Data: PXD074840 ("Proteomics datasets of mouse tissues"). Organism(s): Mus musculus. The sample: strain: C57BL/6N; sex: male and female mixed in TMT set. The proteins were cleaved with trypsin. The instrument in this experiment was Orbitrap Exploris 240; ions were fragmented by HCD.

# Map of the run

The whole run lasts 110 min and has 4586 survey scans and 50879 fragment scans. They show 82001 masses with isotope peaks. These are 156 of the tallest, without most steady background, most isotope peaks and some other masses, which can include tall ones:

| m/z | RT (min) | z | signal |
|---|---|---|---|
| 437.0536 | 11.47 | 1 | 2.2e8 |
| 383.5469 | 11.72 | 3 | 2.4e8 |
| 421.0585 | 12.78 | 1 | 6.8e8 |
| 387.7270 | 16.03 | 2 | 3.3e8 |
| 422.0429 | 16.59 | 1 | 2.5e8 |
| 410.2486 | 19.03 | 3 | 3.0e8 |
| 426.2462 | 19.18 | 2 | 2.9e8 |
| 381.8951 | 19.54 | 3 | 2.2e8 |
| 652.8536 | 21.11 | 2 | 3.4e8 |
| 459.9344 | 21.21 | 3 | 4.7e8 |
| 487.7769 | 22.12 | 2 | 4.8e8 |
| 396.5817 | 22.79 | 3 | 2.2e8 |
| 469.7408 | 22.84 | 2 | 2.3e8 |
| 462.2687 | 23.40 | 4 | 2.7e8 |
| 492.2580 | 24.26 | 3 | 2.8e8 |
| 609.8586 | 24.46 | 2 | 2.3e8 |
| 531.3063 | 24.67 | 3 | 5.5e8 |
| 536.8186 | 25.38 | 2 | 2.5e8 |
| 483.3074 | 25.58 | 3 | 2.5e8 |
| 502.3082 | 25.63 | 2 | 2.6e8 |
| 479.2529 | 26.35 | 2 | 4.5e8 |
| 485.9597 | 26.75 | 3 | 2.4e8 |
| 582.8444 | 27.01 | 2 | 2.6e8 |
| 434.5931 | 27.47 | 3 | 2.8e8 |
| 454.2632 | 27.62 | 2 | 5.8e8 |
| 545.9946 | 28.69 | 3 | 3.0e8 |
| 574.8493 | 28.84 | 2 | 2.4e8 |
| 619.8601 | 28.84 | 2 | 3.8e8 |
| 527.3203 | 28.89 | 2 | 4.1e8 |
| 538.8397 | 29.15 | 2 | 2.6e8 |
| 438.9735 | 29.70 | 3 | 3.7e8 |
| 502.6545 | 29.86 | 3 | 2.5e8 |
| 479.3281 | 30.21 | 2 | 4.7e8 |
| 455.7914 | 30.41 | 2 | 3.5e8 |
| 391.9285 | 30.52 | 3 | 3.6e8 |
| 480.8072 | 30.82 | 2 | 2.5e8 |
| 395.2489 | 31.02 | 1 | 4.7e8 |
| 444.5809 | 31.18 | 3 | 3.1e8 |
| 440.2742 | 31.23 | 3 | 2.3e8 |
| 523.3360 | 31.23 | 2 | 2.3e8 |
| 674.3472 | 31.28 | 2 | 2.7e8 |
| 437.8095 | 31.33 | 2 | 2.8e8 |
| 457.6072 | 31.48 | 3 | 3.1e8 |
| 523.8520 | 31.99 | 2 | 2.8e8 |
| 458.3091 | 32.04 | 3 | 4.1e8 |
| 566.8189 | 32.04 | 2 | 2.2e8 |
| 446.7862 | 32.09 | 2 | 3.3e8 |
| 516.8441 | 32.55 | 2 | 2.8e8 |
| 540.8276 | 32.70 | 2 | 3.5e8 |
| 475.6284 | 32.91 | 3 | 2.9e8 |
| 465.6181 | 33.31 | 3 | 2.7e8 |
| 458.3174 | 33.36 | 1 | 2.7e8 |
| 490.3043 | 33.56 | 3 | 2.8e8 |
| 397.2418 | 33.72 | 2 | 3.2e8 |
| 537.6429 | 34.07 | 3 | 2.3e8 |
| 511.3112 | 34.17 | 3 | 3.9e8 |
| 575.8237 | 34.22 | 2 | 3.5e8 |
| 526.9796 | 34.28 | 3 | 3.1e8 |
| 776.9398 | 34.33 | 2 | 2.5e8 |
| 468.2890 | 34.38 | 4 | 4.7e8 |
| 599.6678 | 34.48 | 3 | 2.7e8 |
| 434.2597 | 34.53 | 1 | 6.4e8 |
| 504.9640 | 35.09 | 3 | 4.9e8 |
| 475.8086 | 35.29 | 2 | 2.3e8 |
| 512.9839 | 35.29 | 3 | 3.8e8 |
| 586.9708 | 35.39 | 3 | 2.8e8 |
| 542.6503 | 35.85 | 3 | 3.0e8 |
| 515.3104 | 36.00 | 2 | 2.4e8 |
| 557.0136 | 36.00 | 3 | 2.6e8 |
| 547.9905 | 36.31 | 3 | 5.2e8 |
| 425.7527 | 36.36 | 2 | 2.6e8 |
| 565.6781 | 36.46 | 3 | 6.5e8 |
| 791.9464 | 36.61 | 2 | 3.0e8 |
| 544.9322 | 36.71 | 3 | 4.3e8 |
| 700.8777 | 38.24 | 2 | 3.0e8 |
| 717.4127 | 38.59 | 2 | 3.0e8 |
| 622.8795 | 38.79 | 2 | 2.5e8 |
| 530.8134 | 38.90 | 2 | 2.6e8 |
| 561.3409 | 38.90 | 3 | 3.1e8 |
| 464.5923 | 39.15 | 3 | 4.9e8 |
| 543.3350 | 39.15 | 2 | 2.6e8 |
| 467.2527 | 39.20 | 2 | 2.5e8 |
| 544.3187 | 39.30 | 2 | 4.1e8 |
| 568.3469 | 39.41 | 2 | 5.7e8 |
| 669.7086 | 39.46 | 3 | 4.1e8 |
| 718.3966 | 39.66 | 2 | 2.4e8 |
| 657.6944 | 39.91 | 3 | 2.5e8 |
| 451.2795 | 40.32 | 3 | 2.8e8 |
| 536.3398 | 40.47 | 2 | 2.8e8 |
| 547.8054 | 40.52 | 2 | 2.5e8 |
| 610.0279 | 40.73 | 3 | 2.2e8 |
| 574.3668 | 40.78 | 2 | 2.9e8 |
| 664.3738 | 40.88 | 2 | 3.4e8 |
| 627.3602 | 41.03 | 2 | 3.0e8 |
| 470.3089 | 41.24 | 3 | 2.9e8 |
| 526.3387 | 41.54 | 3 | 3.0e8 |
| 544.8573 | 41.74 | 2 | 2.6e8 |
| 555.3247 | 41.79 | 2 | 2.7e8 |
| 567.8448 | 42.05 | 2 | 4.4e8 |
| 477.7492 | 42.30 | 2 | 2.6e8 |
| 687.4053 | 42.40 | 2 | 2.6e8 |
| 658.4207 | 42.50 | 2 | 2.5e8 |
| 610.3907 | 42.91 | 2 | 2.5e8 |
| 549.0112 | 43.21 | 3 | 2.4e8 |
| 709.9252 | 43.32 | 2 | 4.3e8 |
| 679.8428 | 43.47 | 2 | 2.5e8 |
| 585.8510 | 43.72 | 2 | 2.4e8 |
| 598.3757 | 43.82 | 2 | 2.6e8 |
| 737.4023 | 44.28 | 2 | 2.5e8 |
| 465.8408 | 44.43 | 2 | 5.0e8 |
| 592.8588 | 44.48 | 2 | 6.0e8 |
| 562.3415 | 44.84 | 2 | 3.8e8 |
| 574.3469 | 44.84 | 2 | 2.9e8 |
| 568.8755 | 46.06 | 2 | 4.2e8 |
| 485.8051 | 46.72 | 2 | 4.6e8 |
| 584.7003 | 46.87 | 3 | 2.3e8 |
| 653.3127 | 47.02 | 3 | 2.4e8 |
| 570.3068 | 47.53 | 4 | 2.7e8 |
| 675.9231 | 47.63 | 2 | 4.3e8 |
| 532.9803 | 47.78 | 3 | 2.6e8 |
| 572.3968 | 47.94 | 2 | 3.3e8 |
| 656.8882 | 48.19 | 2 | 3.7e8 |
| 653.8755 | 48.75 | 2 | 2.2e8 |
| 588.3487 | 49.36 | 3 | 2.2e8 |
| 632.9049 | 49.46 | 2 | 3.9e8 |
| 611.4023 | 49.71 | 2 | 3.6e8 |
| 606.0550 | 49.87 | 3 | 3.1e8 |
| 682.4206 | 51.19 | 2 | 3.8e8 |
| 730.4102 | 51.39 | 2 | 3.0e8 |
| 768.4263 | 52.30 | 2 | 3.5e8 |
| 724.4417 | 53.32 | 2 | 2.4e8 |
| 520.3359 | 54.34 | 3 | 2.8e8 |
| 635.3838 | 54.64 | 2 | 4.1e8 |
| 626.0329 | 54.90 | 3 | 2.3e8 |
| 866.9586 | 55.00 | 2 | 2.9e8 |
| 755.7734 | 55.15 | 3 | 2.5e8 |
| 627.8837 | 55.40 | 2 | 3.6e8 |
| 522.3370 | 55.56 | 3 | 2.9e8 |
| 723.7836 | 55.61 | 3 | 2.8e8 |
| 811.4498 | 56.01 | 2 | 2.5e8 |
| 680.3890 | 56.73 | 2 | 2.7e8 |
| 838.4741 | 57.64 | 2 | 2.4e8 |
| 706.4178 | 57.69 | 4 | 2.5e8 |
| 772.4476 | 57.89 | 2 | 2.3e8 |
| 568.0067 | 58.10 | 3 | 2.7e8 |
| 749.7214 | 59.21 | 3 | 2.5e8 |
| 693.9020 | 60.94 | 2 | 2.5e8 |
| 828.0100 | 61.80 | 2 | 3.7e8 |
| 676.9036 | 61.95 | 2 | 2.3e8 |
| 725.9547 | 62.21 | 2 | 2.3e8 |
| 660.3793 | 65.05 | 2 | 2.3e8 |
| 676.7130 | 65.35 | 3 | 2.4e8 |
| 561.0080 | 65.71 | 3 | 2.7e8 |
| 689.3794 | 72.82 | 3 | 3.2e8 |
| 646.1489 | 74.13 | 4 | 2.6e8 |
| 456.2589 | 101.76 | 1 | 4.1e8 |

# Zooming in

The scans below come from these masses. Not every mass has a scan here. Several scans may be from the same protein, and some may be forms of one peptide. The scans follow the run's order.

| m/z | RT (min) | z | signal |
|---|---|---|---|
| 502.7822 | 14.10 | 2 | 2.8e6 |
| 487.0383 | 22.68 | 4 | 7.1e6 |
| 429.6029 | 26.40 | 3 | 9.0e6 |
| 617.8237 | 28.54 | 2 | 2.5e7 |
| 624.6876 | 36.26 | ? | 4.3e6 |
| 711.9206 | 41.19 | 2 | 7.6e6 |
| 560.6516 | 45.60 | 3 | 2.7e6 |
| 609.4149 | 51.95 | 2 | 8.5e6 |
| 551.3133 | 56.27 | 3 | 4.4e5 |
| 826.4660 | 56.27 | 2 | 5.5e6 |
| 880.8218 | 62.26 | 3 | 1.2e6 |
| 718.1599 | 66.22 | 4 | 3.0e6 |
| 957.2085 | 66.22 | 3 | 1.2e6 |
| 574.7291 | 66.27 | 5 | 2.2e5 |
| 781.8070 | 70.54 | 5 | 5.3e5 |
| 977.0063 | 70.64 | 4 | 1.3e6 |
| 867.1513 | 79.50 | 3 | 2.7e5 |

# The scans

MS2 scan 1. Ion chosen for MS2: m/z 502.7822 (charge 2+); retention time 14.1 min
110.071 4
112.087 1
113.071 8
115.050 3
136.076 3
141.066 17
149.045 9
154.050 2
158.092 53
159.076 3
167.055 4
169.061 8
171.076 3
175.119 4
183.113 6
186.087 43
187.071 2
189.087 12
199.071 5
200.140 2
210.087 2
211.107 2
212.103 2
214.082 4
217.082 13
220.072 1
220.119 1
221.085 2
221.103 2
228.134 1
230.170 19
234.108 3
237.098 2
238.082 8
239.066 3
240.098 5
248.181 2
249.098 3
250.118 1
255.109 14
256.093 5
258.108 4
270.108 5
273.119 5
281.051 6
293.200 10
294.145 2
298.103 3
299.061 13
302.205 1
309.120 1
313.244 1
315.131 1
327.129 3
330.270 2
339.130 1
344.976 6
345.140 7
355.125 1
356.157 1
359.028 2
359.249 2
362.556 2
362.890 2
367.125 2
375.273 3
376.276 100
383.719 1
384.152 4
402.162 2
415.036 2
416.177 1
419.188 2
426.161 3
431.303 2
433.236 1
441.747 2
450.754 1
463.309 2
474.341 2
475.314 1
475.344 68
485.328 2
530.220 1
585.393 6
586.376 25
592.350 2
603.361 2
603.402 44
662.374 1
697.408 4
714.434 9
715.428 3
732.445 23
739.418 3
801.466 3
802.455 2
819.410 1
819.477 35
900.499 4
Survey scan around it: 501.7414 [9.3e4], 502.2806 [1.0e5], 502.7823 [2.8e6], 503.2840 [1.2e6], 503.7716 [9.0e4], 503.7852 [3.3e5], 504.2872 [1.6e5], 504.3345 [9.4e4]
Assignments: 141.066 internal AS-H2O | 158.092 a(2) | 159.076 internal AS | 169.061 b(2)-NH3 | 186.087 b(2) | 189.087 internal SE-CO | 199.071 internal SE-H2O | 200.140 internal QV-CO | 217.082 internal SE | 228.134 internal QV | 230.170 cleaved tag | 240.098 internal EQ-H2O | 255.109 b(3)-H2O | 256.093 b(3)-NH3 | 258.108 internal EQ | 273.119 b(3) | 327.129 internal SEQ-H2O | 345.140 internal SEQ | 359.249 y(1)-NH3 | 376.276 y(1) | 384.152 b(4)-H2O | 402.162 b(4) | 416.177 internal ASEQ | 475.344 y(2) | 530.220 b(5) | 585.393 y(3)-H2O | 586.376 y(3)-NH3 | 603.402 y(3) | 714.434 y(4)-H2O | 732.445 y(4) | 801.466 y(5)-H2O | 802.455 y(5)-NH3 | 819.477 y(5)
Ranked matches:
* NASEQVK[TMT6plex]: 0.98
Source protein: Ketohexokinase (Khk, P97328)

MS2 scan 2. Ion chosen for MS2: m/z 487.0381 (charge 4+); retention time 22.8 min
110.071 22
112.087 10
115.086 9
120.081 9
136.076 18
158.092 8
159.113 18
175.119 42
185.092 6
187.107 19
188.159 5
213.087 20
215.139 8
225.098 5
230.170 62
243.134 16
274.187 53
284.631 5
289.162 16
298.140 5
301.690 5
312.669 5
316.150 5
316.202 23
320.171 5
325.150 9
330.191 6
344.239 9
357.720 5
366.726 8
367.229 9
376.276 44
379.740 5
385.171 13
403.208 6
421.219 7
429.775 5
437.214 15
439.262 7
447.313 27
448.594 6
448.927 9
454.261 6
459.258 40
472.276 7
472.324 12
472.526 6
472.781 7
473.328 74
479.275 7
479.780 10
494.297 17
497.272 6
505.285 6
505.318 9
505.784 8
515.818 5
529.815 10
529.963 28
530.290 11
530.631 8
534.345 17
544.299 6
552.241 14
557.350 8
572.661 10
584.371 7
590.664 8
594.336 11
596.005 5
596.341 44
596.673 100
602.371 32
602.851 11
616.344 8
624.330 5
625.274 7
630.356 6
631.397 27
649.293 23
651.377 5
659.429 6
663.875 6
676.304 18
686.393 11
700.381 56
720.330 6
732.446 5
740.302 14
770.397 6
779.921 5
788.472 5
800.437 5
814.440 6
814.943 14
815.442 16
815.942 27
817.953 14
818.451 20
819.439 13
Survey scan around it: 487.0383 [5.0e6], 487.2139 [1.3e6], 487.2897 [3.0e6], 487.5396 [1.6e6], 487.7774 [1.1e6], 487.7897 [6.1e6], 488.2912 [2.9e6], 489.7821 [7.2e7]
Assignments: 112.087 Imm-R-NH3 | 230.170 cleaved tag | 301.690 y(3)++ | 376.276 y(1) | 379.740 y(4)++ | 429.775 b(4)++ | 448.594 b(8)+++ | 448.927 b(8)+++ 13C | 479.780 y(6)++ | 494.297 b(5)++ | 505.318 y(2) | 529.815 b(6)++ | 544.299 y(7)++ | 594.336 b(7)++ | 602.371 y(3) | 663.875 b(8)-NH3++
Ranked matches:
* [TMT6plex]-AAK[TMT6plex]EEAERPEK[TMT6plex]: 0.90
Source protein: Glucosidase 2 subunit beta (Prkcsh, O08795)

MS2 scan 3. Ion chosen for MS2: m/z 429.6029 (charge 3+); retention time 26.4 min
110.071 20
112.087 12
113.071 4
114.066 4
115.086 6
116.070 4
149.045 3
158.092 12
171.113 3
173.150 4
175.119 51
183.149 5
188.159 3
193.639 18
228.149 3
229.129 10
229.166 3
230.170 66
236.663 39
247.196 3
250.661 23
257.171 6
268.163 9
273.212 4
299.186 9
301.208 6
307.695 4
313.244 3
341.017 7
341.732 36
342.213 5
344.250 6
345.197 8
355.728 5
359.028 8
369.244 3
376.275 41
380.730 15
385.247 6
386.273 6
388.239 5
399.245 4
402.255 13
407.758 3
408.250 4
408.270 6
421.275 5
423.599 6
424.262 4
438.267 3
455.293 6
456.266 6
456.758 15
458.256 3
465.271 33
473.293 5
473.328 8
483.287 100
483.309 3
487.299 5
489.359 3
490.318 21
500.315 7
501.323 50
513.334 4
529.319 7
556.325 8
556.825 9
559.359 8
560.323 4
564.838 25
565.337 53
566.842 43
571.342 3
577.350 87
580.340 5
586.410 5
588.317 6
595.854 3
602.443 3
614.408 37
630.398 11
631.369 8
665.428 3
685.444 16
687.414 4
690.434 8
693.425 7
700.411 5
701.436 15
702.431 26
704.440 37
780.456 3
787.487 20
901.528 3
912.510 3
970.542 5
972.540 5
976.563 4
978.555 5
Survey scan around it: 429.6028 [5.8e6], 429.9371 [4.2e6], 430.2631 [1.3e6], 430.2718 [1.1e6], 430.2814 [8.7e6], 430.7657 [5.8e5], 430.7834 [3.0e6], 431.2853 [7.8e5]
Assignments: 112.087 Imm-R-NH3 | 193.639 b(1)++ | 230.170 cleaved tag | 250.661 b(2)++ | 299.186 b(3)++ | 355.728 b(4)++ | 376.275 y(1) | 386.273 b(1) | 399.245 b(5)++ | 423.599 precursor-H2O+++ | 456.266 b(6)++ | 473.293 y(2)-NH3 | 483.287 b(2)-NH3 | 490.318 y(2) | 500.315 b(2) | 560.323 y(3)-NH3 | 577.350 y(3) | 580.340 b(3)-NH3 | 690.434 y(4) | 693.425 b(4)-NH3 | 780.456 b(5)-NH3 | 787.487 y(5) | 901.528 y(6)
Ranked matches:
* [TMT6plex]-RNPLSNK[TMT6plex]: 0.99
Source protein: Dehydrogenase/reductase SDR family member 4 (Dhrs4, Q99LB2)

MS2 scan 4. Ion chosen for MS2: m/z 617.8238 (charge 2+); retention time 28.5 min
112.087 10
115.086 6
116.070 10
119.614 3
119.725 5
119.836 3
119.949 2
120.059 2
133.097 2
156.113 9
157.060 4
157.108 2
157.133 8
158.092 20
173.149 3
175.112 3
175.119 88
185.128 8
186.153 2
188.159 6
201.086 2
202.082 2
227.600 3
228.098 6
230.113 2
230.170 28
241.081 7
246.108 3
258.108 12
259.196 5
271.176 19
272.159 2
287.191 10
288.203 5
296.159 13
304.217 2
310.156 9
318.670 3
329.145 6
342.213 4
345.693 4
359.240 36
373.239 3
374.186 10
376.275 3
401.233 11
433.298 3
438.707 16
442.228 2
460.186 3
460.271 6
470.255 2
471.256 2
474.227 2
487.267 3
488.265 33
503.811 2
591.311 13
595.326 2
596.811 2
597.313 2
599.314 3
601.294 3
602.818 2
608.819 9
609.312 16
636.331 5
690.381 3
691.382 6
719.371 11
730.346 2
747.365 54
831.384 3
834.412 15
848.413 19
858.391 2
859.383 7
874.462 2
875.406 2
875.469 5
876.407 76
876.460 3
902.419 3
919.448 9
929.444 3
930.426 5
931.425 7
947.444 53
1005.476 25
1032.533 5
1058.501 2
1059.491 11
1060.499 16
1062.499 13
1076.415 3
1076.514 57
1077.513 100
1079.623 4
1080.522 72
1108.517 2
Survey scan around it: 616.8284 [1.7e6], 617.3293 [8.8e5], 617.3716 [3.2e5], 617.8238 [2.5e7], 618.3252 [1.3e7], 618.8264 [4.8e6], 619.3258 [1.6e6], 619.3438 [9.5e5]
Assignments: 112.087 Imm-R-NH3 | 157.108 y(1)-H2O | 157.133 internal AL-CO | 158.092 y(1)-NH3 | 175.119 y(1) | 185.128 internal AL | 201.086 internal EA | 202.082 internal NS | 230.113 internal QE-CO | 230.170 cleaved tag | 258.108 internal QE | 259.196 a(1) | 271.176 y(2)-NH3 | 287.191 b(1) | 288.203 y(2) | 329.145 internal QEA | 342.213 y(3)-NH3 | 359.240 y(3) | 373.239 a(2) | 401.233 b(2) | 442.228 internal QEAL | 460.186 internal MQEA | 460.271 a(3) | 470.255 b(3)-H2O | 471.256 y(4)-NH3 | 488.265 b(3) | 599.314 y(5)-NH3 | 601.294 b(4)-H2O | 608.819 precursor-H2O++ | 609.312 precursor-NH3++ | 719.371 a(5) | 747.365 b(5) | 834.412 y(7) | 848.413 a(6) | 858.391 b(6)-H2O | 859.383 b(6)-NH3 | 876.407 b(6) | 919.448 a(7) | 930.426 b(7)-NH3 | 931.425 y(8)-NH3 | 947.444 b(7)
Ranked matches:
* [TMT6plex]-GNSMQEALR: 0.99
Source protein: Ketohexokinase (Khk, P97328)

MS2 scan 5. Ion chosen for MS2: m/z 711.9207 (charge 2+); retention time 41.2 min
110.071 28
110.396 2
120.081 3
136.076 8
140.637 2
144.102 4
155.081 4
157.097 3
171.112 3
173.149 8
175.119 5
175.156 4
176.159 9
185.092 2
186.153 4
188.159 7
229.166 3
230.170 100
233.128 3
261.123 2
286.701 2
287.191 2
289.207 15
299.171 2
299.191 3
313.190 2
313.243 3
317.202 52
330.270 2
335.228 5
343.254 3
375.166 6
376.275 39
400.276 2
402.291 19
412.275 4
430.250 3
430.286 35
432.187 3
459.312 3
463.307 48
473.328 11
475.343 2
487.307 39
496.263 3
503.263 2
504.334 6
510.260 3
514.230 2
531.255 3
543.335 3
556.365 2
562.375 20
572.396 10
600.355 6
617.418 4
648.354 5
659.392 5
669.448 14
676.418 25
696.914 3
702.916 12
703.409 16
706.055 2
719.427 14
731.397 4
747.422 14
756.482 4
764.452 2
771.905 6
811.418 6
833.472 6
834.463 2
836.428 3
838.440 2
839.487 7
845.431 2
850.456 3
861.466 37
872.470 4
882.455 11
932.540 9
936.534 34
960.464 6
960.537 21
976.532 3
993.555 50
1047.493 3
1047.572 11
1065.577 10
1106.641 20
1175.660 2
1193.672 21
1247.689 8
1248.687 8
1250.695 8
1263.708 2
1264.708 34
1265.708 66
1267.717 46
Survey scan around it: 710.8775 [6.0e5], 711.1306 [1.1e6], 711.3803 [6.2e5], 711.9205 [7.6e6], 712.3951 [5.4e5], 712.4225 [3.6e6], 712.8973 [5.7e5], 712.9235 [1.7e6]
Assignments: 136.076 Imm-Y | 155.081 internal GP | 171.112 internal LG | 230.170 cleaved tag | 233.128 internal PY-CO | 261.123 internal PY | 289.207 a(1) | 317.202 b(1) | 375.166 internal PYN | 376.275 y(1) | 402.291 a(2) | 412.275 b(2)-H2O | 430.286 b(2) | 432.187 internal GPYN | 459.312 a(3) | 463.307 y(2) | 487.307 b(3) | 562.375 y(3) | 659.392 y(4)-NH3 | 676.418 y(4) | 702.916 precursor-H2O++ | 703.409 precursor-NH3++ | 719.427 a(5) | 747.422 b(5) | 833.472 a(6) | 839.487 y(5) | 861.466 b(6) | 932.540 a(7) | 936.534 y(6) | 960.537 b(7) | 976.532 y(7)-NH3 | 993.555 y(7) | 1047.572 b(8) | 1106.641 y(8)
Ranked matches:
* [TMT6plex]-SLGPYNVSK[TMT6plex]: 0.99
Source protein: Dehydrogenase/reductase SDR family member 4 (Dhrs4, Q99LB2)

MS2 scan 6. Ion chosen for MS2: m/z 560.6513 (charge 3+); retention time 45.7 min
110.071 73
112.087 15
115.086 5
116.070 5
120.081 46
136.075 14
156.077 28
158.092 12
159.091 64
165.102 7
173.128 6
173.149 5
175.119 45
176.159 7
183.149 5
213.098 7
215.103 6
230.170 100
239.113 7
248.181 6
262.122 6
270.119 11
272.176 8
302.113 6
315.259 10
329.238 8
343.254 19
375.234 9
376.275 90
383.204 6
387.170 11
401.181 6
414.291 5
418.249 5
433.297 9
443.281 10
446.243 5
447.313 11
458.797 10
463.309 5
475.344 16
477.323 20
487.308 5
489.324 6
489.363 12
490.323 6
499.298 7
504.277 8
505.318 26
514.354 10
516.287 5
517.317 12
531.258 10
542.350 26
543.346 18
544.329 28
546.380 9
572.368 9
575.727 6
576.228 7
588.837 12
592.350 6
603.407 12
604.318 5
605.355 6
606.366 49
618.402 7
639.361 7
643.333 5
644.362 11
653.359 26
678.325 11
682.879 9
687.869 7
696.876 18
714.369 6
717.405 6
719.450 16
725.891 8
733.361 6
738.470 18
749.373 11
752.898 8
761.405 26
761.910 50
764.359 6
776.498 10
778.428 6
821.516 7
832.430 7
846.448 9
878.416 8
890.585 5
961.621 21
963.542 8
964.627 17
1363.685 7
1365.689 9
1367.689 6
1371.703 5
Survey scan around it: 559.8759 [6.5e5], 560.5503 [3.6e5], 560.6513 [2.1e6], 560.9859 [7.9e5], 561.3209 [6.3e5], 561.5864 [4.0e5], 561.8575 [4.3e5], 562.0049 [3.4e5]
Assignments: 112.087 Imm-R-NH3 | 158.092 y(1)-NH3 | 175.119 y(1) | 230.170 cleaved tag | 375.234 y(3) | 458.797 b(4)++ | 504.277 y(4) | 588.837 b(6)++ | 653.359 b(7)++ | 687.869 b(8)-H2O++ | 696.876 b(8)++ | 764.359 y(6)
Ranked matches:
* [TMT6plex]-SLK[TMT6plex]EMEESIR: 0.90
Source protein: Glucosidase 2 subunit beta (Prkcsh, O08795)

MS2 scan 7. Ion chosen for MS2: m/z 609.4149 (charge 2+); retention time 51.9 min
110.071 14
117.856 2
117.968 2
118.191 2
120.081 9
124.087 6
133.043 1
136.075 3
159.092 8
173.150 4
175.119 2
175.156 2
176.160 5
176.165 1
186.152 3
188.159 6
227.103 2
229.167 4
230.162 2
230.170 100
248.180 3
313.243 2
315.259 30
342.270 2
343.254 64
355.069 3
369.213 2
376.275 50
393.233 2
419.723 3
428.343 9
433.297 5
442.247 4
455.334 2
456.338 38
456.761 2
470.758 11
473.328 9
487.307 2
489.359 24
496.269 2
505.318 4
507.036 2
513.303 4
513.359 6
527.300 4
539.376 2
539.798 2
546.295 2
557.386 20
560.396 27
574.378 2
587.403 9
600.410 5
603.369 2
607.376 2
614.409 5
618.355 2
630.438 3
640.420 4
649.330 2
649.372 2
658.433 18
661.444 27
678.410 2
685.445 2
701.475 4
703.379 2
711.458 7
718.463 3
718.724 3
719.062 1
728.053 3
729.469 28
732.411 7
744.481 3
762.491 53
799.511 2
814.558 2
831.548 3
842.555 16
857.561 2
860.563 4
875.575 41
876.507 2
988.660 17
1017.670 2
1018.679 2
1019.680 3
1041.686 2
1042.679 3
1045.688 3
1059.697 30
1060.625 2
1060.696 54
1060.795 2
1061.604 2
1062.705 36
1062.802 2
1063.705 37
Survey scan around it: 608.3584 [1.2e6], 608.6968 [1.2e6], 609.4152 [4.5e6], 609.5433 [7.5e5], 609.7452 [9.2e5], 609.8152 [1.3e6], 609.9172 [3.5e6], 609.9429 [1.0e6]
Assignments: 230.170 cleaved tag | 315.259 a(1) | 343.254 b(1) | 376.275 y(1) | 428.343 a(2) | 456.338 b(2) | 489.359 y(2) | 539.376 b(3)-H2O | 557.386 b(3) | 560.396 y(3) | 600.410 precursor-H2O++ | 630.438 a(4) | 640.420 b(4)-H2O | 658.433 b(4) | 661.444 y(4) | 701.475 a(5) | 711.458 b(5)-H2O | 729.469 b(5) | 744.481 y(5)-H2O | 762.491 y(5) | 814.558 a(6) | 842.555 b(6) | 857.561 y(6)-H2O | 875.575 y(6)
Ranked matches:
* [TMT6plex]-LITTALK[TMT6plex]: 0.99
Source protein: Dehydrogenase/reductase SDR family member 4 (Dhrs4, Q99LB2) (or a close relative)

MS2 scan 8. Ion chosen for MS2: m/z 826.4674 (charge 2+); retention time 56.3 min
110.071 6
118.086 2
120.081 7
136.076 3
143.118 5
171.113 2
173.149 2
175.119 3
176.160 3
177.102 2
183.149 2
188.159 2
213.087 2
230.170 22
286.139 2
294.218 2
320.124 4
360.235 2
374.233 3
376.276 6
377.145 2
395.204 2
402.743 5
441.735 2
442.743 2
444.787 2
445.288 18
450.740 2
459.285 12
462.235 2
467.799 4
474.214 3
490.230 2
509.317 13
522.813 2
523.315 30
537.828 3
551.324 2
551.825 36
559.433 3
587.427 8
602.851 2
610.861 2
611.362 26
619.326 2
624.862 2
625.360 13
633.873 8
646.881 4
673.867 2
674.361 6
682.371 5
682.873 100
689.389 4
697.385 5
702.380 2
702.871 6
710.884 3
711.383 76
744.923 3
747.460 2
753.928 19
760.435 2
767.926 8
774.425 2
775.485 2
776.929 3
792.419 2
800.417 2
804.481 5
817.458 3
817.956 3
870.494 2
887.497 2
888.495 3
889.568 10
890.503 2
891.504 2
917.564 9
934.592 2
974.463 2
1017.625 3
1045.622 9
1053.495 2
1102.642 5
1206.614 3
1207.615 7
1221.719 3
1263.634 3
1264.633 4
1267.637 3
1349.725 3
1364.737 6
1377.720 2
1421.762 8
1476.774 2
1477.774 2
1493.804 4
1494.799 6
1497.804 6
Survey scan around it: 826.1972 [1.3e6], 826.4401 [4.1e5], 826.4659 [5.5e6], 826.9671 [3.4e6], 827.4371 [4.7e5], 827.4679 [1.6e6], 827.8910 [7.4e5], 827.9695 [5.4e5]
Assignments: 118.086 y(1) | 120.081 Imm-F | 143.118 internal GL-CO | 171.113 internal GL | 230.170 cleaved tag | 286.139 internal DGI | 320.124 internal GFD | 377.145 internal GFDG | 523.315 b(5)++ | 551.825 b(6)++ | 559.433 a(1) | 587.427 b(1) | 625.360 b(7)++ | 673.867 b(8)-H2O++ | 674.361 b(8)-NH3++ | 682.873 b(8)++ | 702.380 b(9)-H2O++ | 702.871 b(9)-NH3++ | 711.383 b(9)++ | 747.460 b(2) | 767.926 b(10)++ | 804.481 b(3) | 817.458 precursor-H2O++ | 817.956 precursor-NH3++ | 889.568 a(4) | 917.564 b(4) | 1017.625 a(5) | 1045.622 b(5) | 1102.642 b(6) | 1364.737 b(8) | 1421.762 b(9)
Ranked matches:
* [TMT6plex]-K[TMT6plex]C[Carbamidomethyl]GLQGFDGIV: 0.99
Source protein: Ketohexokinase (Khk, P97328)

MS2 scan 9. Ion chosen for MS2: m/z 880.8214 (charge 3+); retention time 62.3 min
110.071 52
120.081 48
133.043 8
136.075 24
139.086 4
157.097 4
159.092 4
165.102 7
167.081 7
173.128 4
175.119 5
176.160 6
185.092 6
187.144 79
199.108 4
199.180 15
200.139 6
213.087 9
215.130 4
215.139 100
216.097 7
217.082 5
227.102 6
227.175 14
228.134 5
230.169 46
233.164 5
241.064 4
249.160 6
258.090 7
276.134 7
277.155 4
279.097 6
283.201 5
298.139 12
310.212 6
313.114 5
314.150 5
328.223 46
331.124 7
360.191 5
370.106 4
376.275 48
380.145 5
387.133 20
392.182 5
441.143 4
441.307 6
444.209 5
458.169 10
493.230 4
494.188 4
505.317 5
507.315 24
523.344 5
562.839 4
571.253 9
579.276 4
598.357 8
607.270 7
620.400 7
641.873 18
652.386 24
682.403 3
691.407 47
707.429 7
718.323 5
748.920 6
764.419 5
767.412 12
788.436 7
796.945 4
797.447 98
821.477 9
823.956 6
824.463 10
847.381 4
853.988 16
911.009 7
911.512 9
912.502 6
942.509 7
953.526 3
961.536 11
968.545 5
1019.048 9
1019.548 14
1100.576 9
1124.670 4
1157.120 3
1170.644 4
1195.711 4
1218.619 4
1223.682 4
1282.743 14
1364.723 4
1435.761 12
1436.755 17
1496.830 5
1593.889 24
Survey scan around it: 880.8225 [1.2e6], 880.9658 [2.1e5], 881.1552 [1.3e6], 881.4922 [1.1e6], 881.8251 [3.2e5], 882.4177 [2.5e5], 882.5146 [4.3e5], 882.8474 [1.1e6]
Assignments: 120.081 Imm-F | 136.075 Imm-Y | 185.092 internal PD-CO | 187.144 a(2) | 199.180 internal II-CO | 200.139 internal NL-CO | 213.087 internal PD | 215.139 b(2) | 216.097 internal TN | 217.082 internal DT | 227.175 internal II | 228.134 internal NL | 230.169 cleaved tag | 249.160 internal LY-CO | 277.155 internal LY | 279.097 internal YD | 310.212 b(3)-H2O | 313.114 internal DTN-H2O | 328.223 b(3) | 331.124 internal DTN | 376.275 y(1) | 380.145 internal YDT | 392.182 internal LYD | 441.307 b(4) | 444.209 internal DTNL | 493.230 internal LYDT | 494.188 internal YDTN | 505.317 y(2) | 562.839 y(5)++ | 598.357 y(6)++ | 641.873 y(7)++ | 652.386 y(3) | 682.403 y(8)-H2O++ | 691.407 y(8)++ | 748.920 y(9)++ | 767.412 y(4) | 788.436 y(10)-H2O++ | 797.447 y(10)++ | 853.988 y(11)++ | 911.009 y(12)++ | 911.512 y(12)++ 13C | 961.536 y(13)++ | 1019.048 y(14)++ | 1019.548 y(14)++ 13C | 1100.576 y(15)++ | 1124.670 y(5) | 1157.120 y(16)++ | 1195.711 y(6) | 1282.743 y(7) | 1496.830 y(9) | 1593.889 y(10)
Ranked matches:
* TIILYDTNLPDVSAK[TMT6plex]DFEK[TMT6plex]: 0.99
Source protein: Ketohexokinase (Khk, P97328)

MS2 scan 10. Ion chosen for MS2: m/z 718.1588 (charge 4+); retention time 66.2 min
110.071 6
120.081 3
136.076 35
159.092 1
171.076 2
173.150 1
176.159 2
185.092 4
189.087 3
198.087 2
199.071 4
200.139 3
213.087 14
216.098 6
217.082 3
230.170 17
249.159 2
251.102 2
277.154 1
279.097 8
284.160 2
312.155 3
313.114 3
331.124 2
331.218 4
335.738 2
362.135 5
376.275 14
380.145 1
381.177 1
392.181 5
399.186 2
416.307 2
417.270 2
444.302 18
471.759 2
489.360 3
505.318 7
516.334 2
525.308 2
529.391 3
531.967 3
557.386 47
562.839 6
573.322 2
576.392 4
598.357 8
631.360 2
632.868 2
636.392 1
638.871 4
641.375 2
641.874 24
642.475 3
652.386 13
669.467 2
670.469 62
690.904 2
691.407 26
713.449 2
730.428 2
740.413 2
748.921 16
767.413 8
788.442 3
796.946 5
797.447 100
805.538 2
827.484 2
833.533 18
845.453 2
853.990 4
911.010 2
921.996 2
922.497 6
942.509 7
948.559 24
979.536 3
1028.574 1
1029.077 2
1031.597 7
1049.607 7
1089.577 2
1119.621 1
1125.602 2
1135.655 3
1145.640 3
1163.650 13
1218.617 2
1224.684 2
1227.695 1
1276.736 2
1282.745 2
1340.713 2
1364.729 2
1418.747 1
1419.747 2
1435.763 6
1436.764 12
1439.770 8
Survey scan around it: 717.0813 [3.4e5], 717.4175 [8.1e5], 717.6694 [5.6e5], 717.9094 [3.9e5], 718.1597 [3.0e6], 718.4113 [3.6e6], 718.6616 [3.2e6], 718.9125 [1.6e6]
Relative to scan 9, this peptide measures about 229.16 Da heavier. Recurring here: scan 9's y(6)++, y(7), y(7)++, y(8)++, y(9)++, y(10)++, y(11)++ and y(12)++. Moved by the same mass: that scan's b(2) to 444.302, b(3) to 557.386, b(4) to 670.469.
Assignments: 120.081 Imm-F | 136.076 Imm-Y | 185.092 internal PD-CO | 189.087 internal DT-CO | 198.087 internal TN-H2O | 199.071 internal DT-H2O | 213.087 internal PD | 216.098 internal TN | 217.082 internal DT | 230.170 cleaved tag | 249.159 internal LY-CO | 251.102 internal YD-CO | 277.154 internal LY | 279.097 internal YD | 312.155 internal PDV | 313.114 internal DTN-H2O | 331.124 internal DTN | 331.218 b(1) | 362.135 internal YDT-H2O | 376.275 y(1) | 380.145 internal YDT | 392.181 internal LYD | 399.186 internal PDVS | 416.307 a(2) | 444.302 b(2) | 505.318 y(2) | 516.334 internal SAK[TMT6plex] | 529.391 a(3) | 531.967 y(10)+++ | 557.386 b(3) | 562.839 y(5)++ | 598.357 y(6)++ | 631.360 internal SAK[TMT6plex]D | 632.868 y(7)-H2O++ | 641.874 y(7)++ | 642.475 a(4) | 652.386 y(3) | 670.469 b(4) | 691.407 y(8)++ | 740.413 y(9)-NH3++ | 748.921 y(9)++ | 767.413 y(4) | 788.442 y(10)-H2O++ | 797.447 y(10)++ | 805.538 a(5) | 827.484 internal PDVSAK[TMT6plex] | 833.533 b(5) | 853.990 y(11)++ | 911.010 y(12)++ | 948.559 b(6) | 1031.597 b(7)-H2O | 1049.607 b(7) | 1135.655 a(8) | 1145.640 b(8)-H2O | 1163.650 b(8) | 1276.736 b(9) | 1282.745 y(7)
Ranked matches:
* [TMT6plex]-TIILYDTNLPDVSAK[TMT6plex]DFEK[TMT6plex]: 0.99
Source protein: Ketohexokinase (Khk, P97328)

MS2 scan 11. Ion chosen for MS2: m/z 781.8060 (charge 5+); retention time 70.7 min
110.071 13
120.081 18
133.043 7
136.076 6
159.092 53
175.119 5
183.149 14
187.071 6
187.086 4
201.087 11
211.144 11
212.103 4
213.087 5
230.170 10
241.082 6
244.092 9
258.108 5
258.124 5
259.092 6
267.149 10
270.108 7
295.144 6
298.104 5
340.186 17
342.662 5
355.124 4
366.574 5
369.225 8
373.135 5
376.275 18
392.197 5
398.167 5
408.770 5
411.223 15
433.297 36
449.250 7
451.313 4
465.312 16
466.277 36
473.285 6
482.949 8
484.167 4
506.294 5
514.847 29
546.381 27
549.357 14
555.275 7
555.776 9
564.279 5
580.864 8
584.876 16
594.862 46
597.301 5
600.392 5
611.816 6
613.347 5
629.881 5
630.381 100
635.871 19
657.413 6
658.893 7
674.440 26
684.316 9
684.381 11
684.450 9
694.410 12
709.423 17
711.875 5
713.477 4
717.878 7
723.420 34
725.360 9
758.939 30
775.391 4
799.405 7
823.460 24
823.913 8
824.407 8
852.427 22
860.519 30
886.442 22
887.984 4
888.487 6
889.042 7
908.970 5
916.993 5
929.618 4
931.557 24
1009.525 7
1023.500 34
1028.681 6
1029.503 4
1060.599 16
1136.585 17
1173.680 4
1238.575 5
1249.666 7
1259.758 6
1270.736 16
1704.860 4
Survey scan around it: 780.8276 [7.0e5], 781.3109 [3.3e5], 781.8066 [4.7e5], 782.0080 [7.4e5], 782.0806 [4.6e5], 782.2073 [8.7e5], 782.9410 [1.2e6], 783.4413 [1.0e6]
Assignments: 110.071 Imm-H | 120.081 Imm-F | 133.043 Imm-C(cam) | 159.092 Imm-W | 175.119 y(1) | 187.071 internal EG | 201.087 internal AE | 213.087 internal PD | 230.170 cleaved tag | 241.082 internal EE-H2O | 244.092 internal GAD | 258.108 internal EGA | 258.124 internal AW | 259.092 internal EE | 270.108 internal GPD | 369.225 y(3) | 373.135 internal EGAD | 398.167 internal PDGQ | 408.770 b(4)++ | 449.250 y(4)-NH3 | 465.312 b(5)++ | 466.277 y(4) | 514.847 b(6)++ | 594.862 b(7)++ | 613.347 y(5) | 630.381 b(8)++ | 684.381 y(6) | 717.878 y(13)++ | 723.420 b(9)++ | 758.939 b(10)++ | 775.391 y(14)++ | 799.405 y(7) | 823.460 b(11)++ | 823.913 y(15)++ | 852.427 y(16)++ | 886.442 y(8) | 887.984 b(12)++ | 888.487 b(12)++ 13C | 908.970 y(17)++ | 929.618 b(5) | 1009.525 b(15)++ | 1023.500 y(9) | 1028.681 b(6) | 1136.585 y(10) | 1249.666 y(11) | 1259.758 b(8)
Ranked matches:
* [TMT6plex]-K[TMT6plex]GATLVC[Carbamidomethyl]AWAEEGADALGPDGQLLHSDAFPPPR: 0.99
Source protein: Ketohexokinase (Khk, P97328)

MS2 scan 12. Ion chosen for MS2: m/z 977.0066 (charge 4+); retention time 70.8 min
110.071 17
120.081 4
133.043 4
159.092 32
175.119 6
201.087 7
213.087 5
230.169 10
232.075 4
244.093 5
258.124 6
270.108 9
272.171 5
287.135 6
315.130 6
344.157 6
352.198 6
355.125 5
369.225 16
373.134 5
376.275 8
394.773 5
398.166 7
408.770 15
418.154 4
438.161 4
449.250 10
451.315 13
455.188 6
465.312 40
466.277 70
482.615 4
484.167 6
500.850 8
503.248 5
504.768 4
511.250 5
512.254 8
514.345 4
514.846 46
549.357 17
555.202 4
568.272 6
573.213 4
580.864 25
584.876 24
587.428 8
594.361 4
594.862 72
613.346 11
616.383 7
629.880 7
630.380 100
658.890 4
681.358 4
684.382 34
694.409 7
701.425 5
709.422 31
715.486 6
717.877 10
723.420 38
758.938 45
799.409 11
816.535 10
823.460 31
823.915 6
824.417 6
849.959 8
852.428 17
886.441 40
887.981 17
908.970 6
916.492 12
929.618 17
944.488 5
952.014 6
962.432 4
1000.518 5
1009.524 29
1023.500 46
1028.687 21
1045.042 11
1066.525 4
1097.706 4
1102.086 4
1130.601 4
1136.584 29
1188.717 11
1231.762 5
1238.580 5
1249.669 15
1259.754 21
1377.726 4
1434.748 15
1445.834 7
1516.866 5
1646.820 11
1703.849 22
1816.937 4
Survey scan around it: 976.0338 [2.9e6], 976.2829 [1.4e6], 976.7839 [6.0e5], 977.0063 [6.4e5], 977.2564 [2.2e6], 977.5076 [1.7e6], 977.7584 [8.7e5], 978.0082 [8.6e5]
Same neutral mass as scan 11, in a different charge state and at about the same time. The peaks in common include that scan's y(8), y(9), y(10), y(11), y(13)++, y(15)++, y(16)++ and y(17)++.
Assignments: 110.071 Imm-H | 120.081 Imm-F | 133.043 Imm-C(cam) | 159.092 Imm-W | 175.119 y(1) | 201.087 internal AE | 213.087 internal PD | 230.169 cleaved tag | 232.075 internal C[Carbamidomethyl]A | 244.093 internal GAD | 258.124 internal AW | 270.108 internal GPD | 272.171 y(2) | 315.130 internal GADA | 352.198 y(3)-NH3 | 369.225 y(3) | 373.134 internal EGAD | 398.166 internal PDGQ | 408.770 b(4)++ | 418.154 internal C[Carbamidomethyl]AW | 449.250 y(4)-NH3 | 465.312 b(5)++ | 466.277 y(4) | 503.248 y(9)-H2O++ | 511.250 internal PDGQL | 512.254 y(9)++ | 514.846 b(6)++ | 587.428 b(1) | 594.862 b(7)++ | 613.346 y(5) | 630.380 b(8)++ | 684.382 y(6) | 715.486 b(3) | 717.877 y(13)++ | 723.420 b(9)++ | 758.938 b(10)++ | 799.409 y(7) | 816.535 b(4) | 823.460 b(11)++ | 823.915 y(15)++ | 824.417 y(15)++ 13C | 852.428 y(16)++ | 886.441 y(8) | 887.981 b(12)++ | 908.970 y(17)++ | 916.492 b(13)++ | 929.618 b(5) | 944.488 y(18)++ | 952.014 b(14)++ | 1000.518 b(15)-H2O++ | 1009.524 b(15)++ | 1023.500 y(9) | 1028.687 b(6) | 1045.042 b(16)++ | 1136.584 y(10) | 1188.717 b(7) | 1231.762 a(8) | 1249.669 y(11) | 1259.754 b(8) | 1377.726 y(12) | 1434.748 y(13) | 1445.834 b(9) | 1516.866 b(10) | 1646.820 y(15) | 1703.849 y(16) | 1816.937 y(17)
Ranked matches:
* [TMT6plex]-K[TMT6plex]GATLVC[Carbamidomethyl]AWAEEGADALGPDGQLLHSDAFPPPR: 0.99
Source protein: Ketohexokinase (Khk, P97328)

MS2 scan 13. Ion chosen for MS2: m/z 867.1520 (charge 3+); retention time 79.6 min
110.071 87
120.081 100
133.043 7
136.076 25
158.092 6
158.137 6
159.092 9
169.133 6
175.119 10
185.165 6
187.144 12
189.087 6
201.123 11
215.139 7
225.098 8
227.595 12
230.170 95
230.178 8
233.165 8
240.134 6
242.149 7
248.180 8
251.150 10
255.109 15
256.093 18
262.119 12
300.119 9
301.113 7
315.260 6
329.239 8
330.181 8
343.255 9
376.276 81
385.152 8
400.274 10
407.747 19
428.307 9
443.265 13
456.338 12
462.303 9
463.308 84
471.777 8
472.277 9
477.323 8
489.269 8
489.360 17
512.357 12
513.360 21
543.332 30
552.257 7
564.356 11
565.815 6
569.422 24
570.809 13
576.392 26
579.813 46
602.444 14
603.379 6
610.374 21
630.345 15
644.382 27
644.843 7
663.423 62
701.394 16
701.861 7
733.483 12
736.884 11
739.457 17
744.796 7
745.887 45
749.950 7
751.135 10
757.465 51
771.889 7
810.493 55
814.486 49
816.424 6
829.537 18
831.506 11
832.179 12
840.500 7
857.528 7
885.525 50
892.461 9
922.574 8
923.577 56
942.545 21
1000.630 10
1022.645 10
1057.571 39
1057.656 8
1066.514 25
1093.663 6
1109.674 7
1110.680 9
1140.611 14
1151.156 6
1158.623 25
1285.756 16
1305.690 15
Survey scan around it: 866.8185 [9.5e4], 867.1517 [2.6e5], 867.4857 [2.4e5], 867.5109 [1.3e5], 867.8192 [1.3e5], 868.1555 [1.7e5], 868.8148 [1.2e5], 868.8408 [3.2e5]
Assignments: 120.081 Imm-F | 187.144 internal TL-CO | 201.123 internal SL | 215.139 internal TL | 230.170 cleaved tag | 242.149 internal LGA | 262.119 internal FN | 301.113 internal GAGD | 329.239 b(1) | 376.276 y(1) | 428.307 b(2) | 463.308 y(2) | 543.332 b(3) | 576.392 y(3) | 644.382 b(4) | 663.423 y(4) | 739.457 b(5)-H2O | 757.465 b(5) | 810.493 y(5) | 814.486 b(6) | 857.528 a(7) | 885.525 b(7) | 923.577 y(6) | 942.545 b(8) | 1022.645 y(7) | 1057.571 b(9) | 1109.674 y(8) | 1110.680 y(8) 13C | 1140.611 b(10)-H2O | 1158.623 b(10) | 1305.690 b(11)
Ranked matches:
* [TMT6plex]-VVDTLGAGDTFNASVIFSLSK[TMT6plex]: 0.99
Source protein: Ketohexokinase (Khk, P97328)
Likely interfering peptide: [TMT6plex]-LILPYVELDLHSYDLGIENR, 3+, precursor 867.81. Ions: 175.119 y(1) | 456.338 b(2) | 569.422 b(3) | 701.394 y(6) | 816.424 y(7) | 829.537 b(5) | 1057.656 b(7) | 1066.514 y(9) | 1285.756 b(9)

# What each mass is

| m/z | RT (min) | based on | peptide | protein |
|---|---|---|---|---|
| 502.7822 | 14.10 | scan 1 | NASEQVK[TMT6plex] | Khk |
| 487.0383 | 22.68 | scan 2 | [TMT6plex]-AAK[TMT6plex]EEAERPEK[TMT6plex] | Prkcsh |
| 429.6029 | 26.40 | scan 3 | [TMT6plex]-RNPLSNK[TMT6plex] | Dhrs4 |
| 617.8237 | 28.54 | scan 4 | [TMT6plex]-GNSMQEALR | Khk |
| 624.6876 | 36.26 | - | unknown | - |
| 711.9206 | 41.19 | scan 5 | [TMT6plex]-SLGPYNVSK[TMT6plex] | Dhrs4 |
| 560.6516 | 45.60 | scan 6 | [TMT6plex]-SLK[TMT6plex]EMEESIR | Prkcsh |
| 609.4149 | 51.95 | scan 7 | [TMT6plex]-LITTALK[TMT6plex] | Dhrs4 (or a close relative) |
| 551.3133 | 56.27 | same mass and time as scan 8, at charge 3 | [TMT6plex]-K[TMT6plex]C[Carbamidomethyl]GLQGFDGIV | Khk |
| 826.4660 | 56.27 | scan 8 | [TMT6plex]-K[TMT6plex]C[Carbamidomethyl]GLQGFDGIV | Khk |
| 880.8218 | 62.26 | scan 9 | TIILYDTNLPDVSAK[TMT6plex]DFEK[TMT6plex] | Khk |
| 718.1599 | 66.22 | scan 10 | [TMT6plex]-TIILYDTNLPDVSAK[TMT6plex]DFEK[TMT6plex] | Khk |
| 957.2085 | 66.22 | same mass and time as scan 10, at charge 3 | [TMT6plex]-TIILYDTNLPDVSAK[TMT6plex]DFEK[TMT6plex] | Khk |
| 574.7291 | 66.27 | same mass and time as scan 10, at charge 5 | [TMT6plex]-TIILYDTNLPDVSAK[TMT6plex]DFEK[TMT6plex] | Khk |
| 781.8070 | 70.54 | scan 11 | [TMT6plex]-K[TMT6plex]GATLVC[Carbamidomethyl]AWAEEGADALGPDGQLLHSDAFPPPR | Khk |
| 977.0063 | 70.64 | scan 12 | [TMT6plex]-K[TMT6plex]GATLVC[Carbamidomethyl]AWAEEGADALGPDGQLLHSDAFPPPR | Khk |
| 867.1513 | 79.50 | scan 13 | [TMT6plex]-VVDTLGAGDTFNASVIFSLSK[TMT6plex] | Khk |

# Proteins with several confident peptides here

- Scans 1, 4, 8, 9, 10, 11, 12 and 13: 6 peptides of Ketohexokinase (Khk, P97328). These scans cover residues 109-127, 142-148, 217-279 and 288-298 of its 298 residues.
- Scans 2 and 6: 2 peptides of Glucosidase 2 subunit beta (Prkcsh, O08795). These scans cover residues 178-188 and 376-385 of its 521 residues.
- Scans 3, 5 and 7: 3 peptides of Dehydrogenase/reductase SDR family member 4 (Dhrs4, Q99LB2). These scans cover residues 28-34, 100-106 and 179-187 of its 279 residues. 1 of the peptides could also come from a close relative.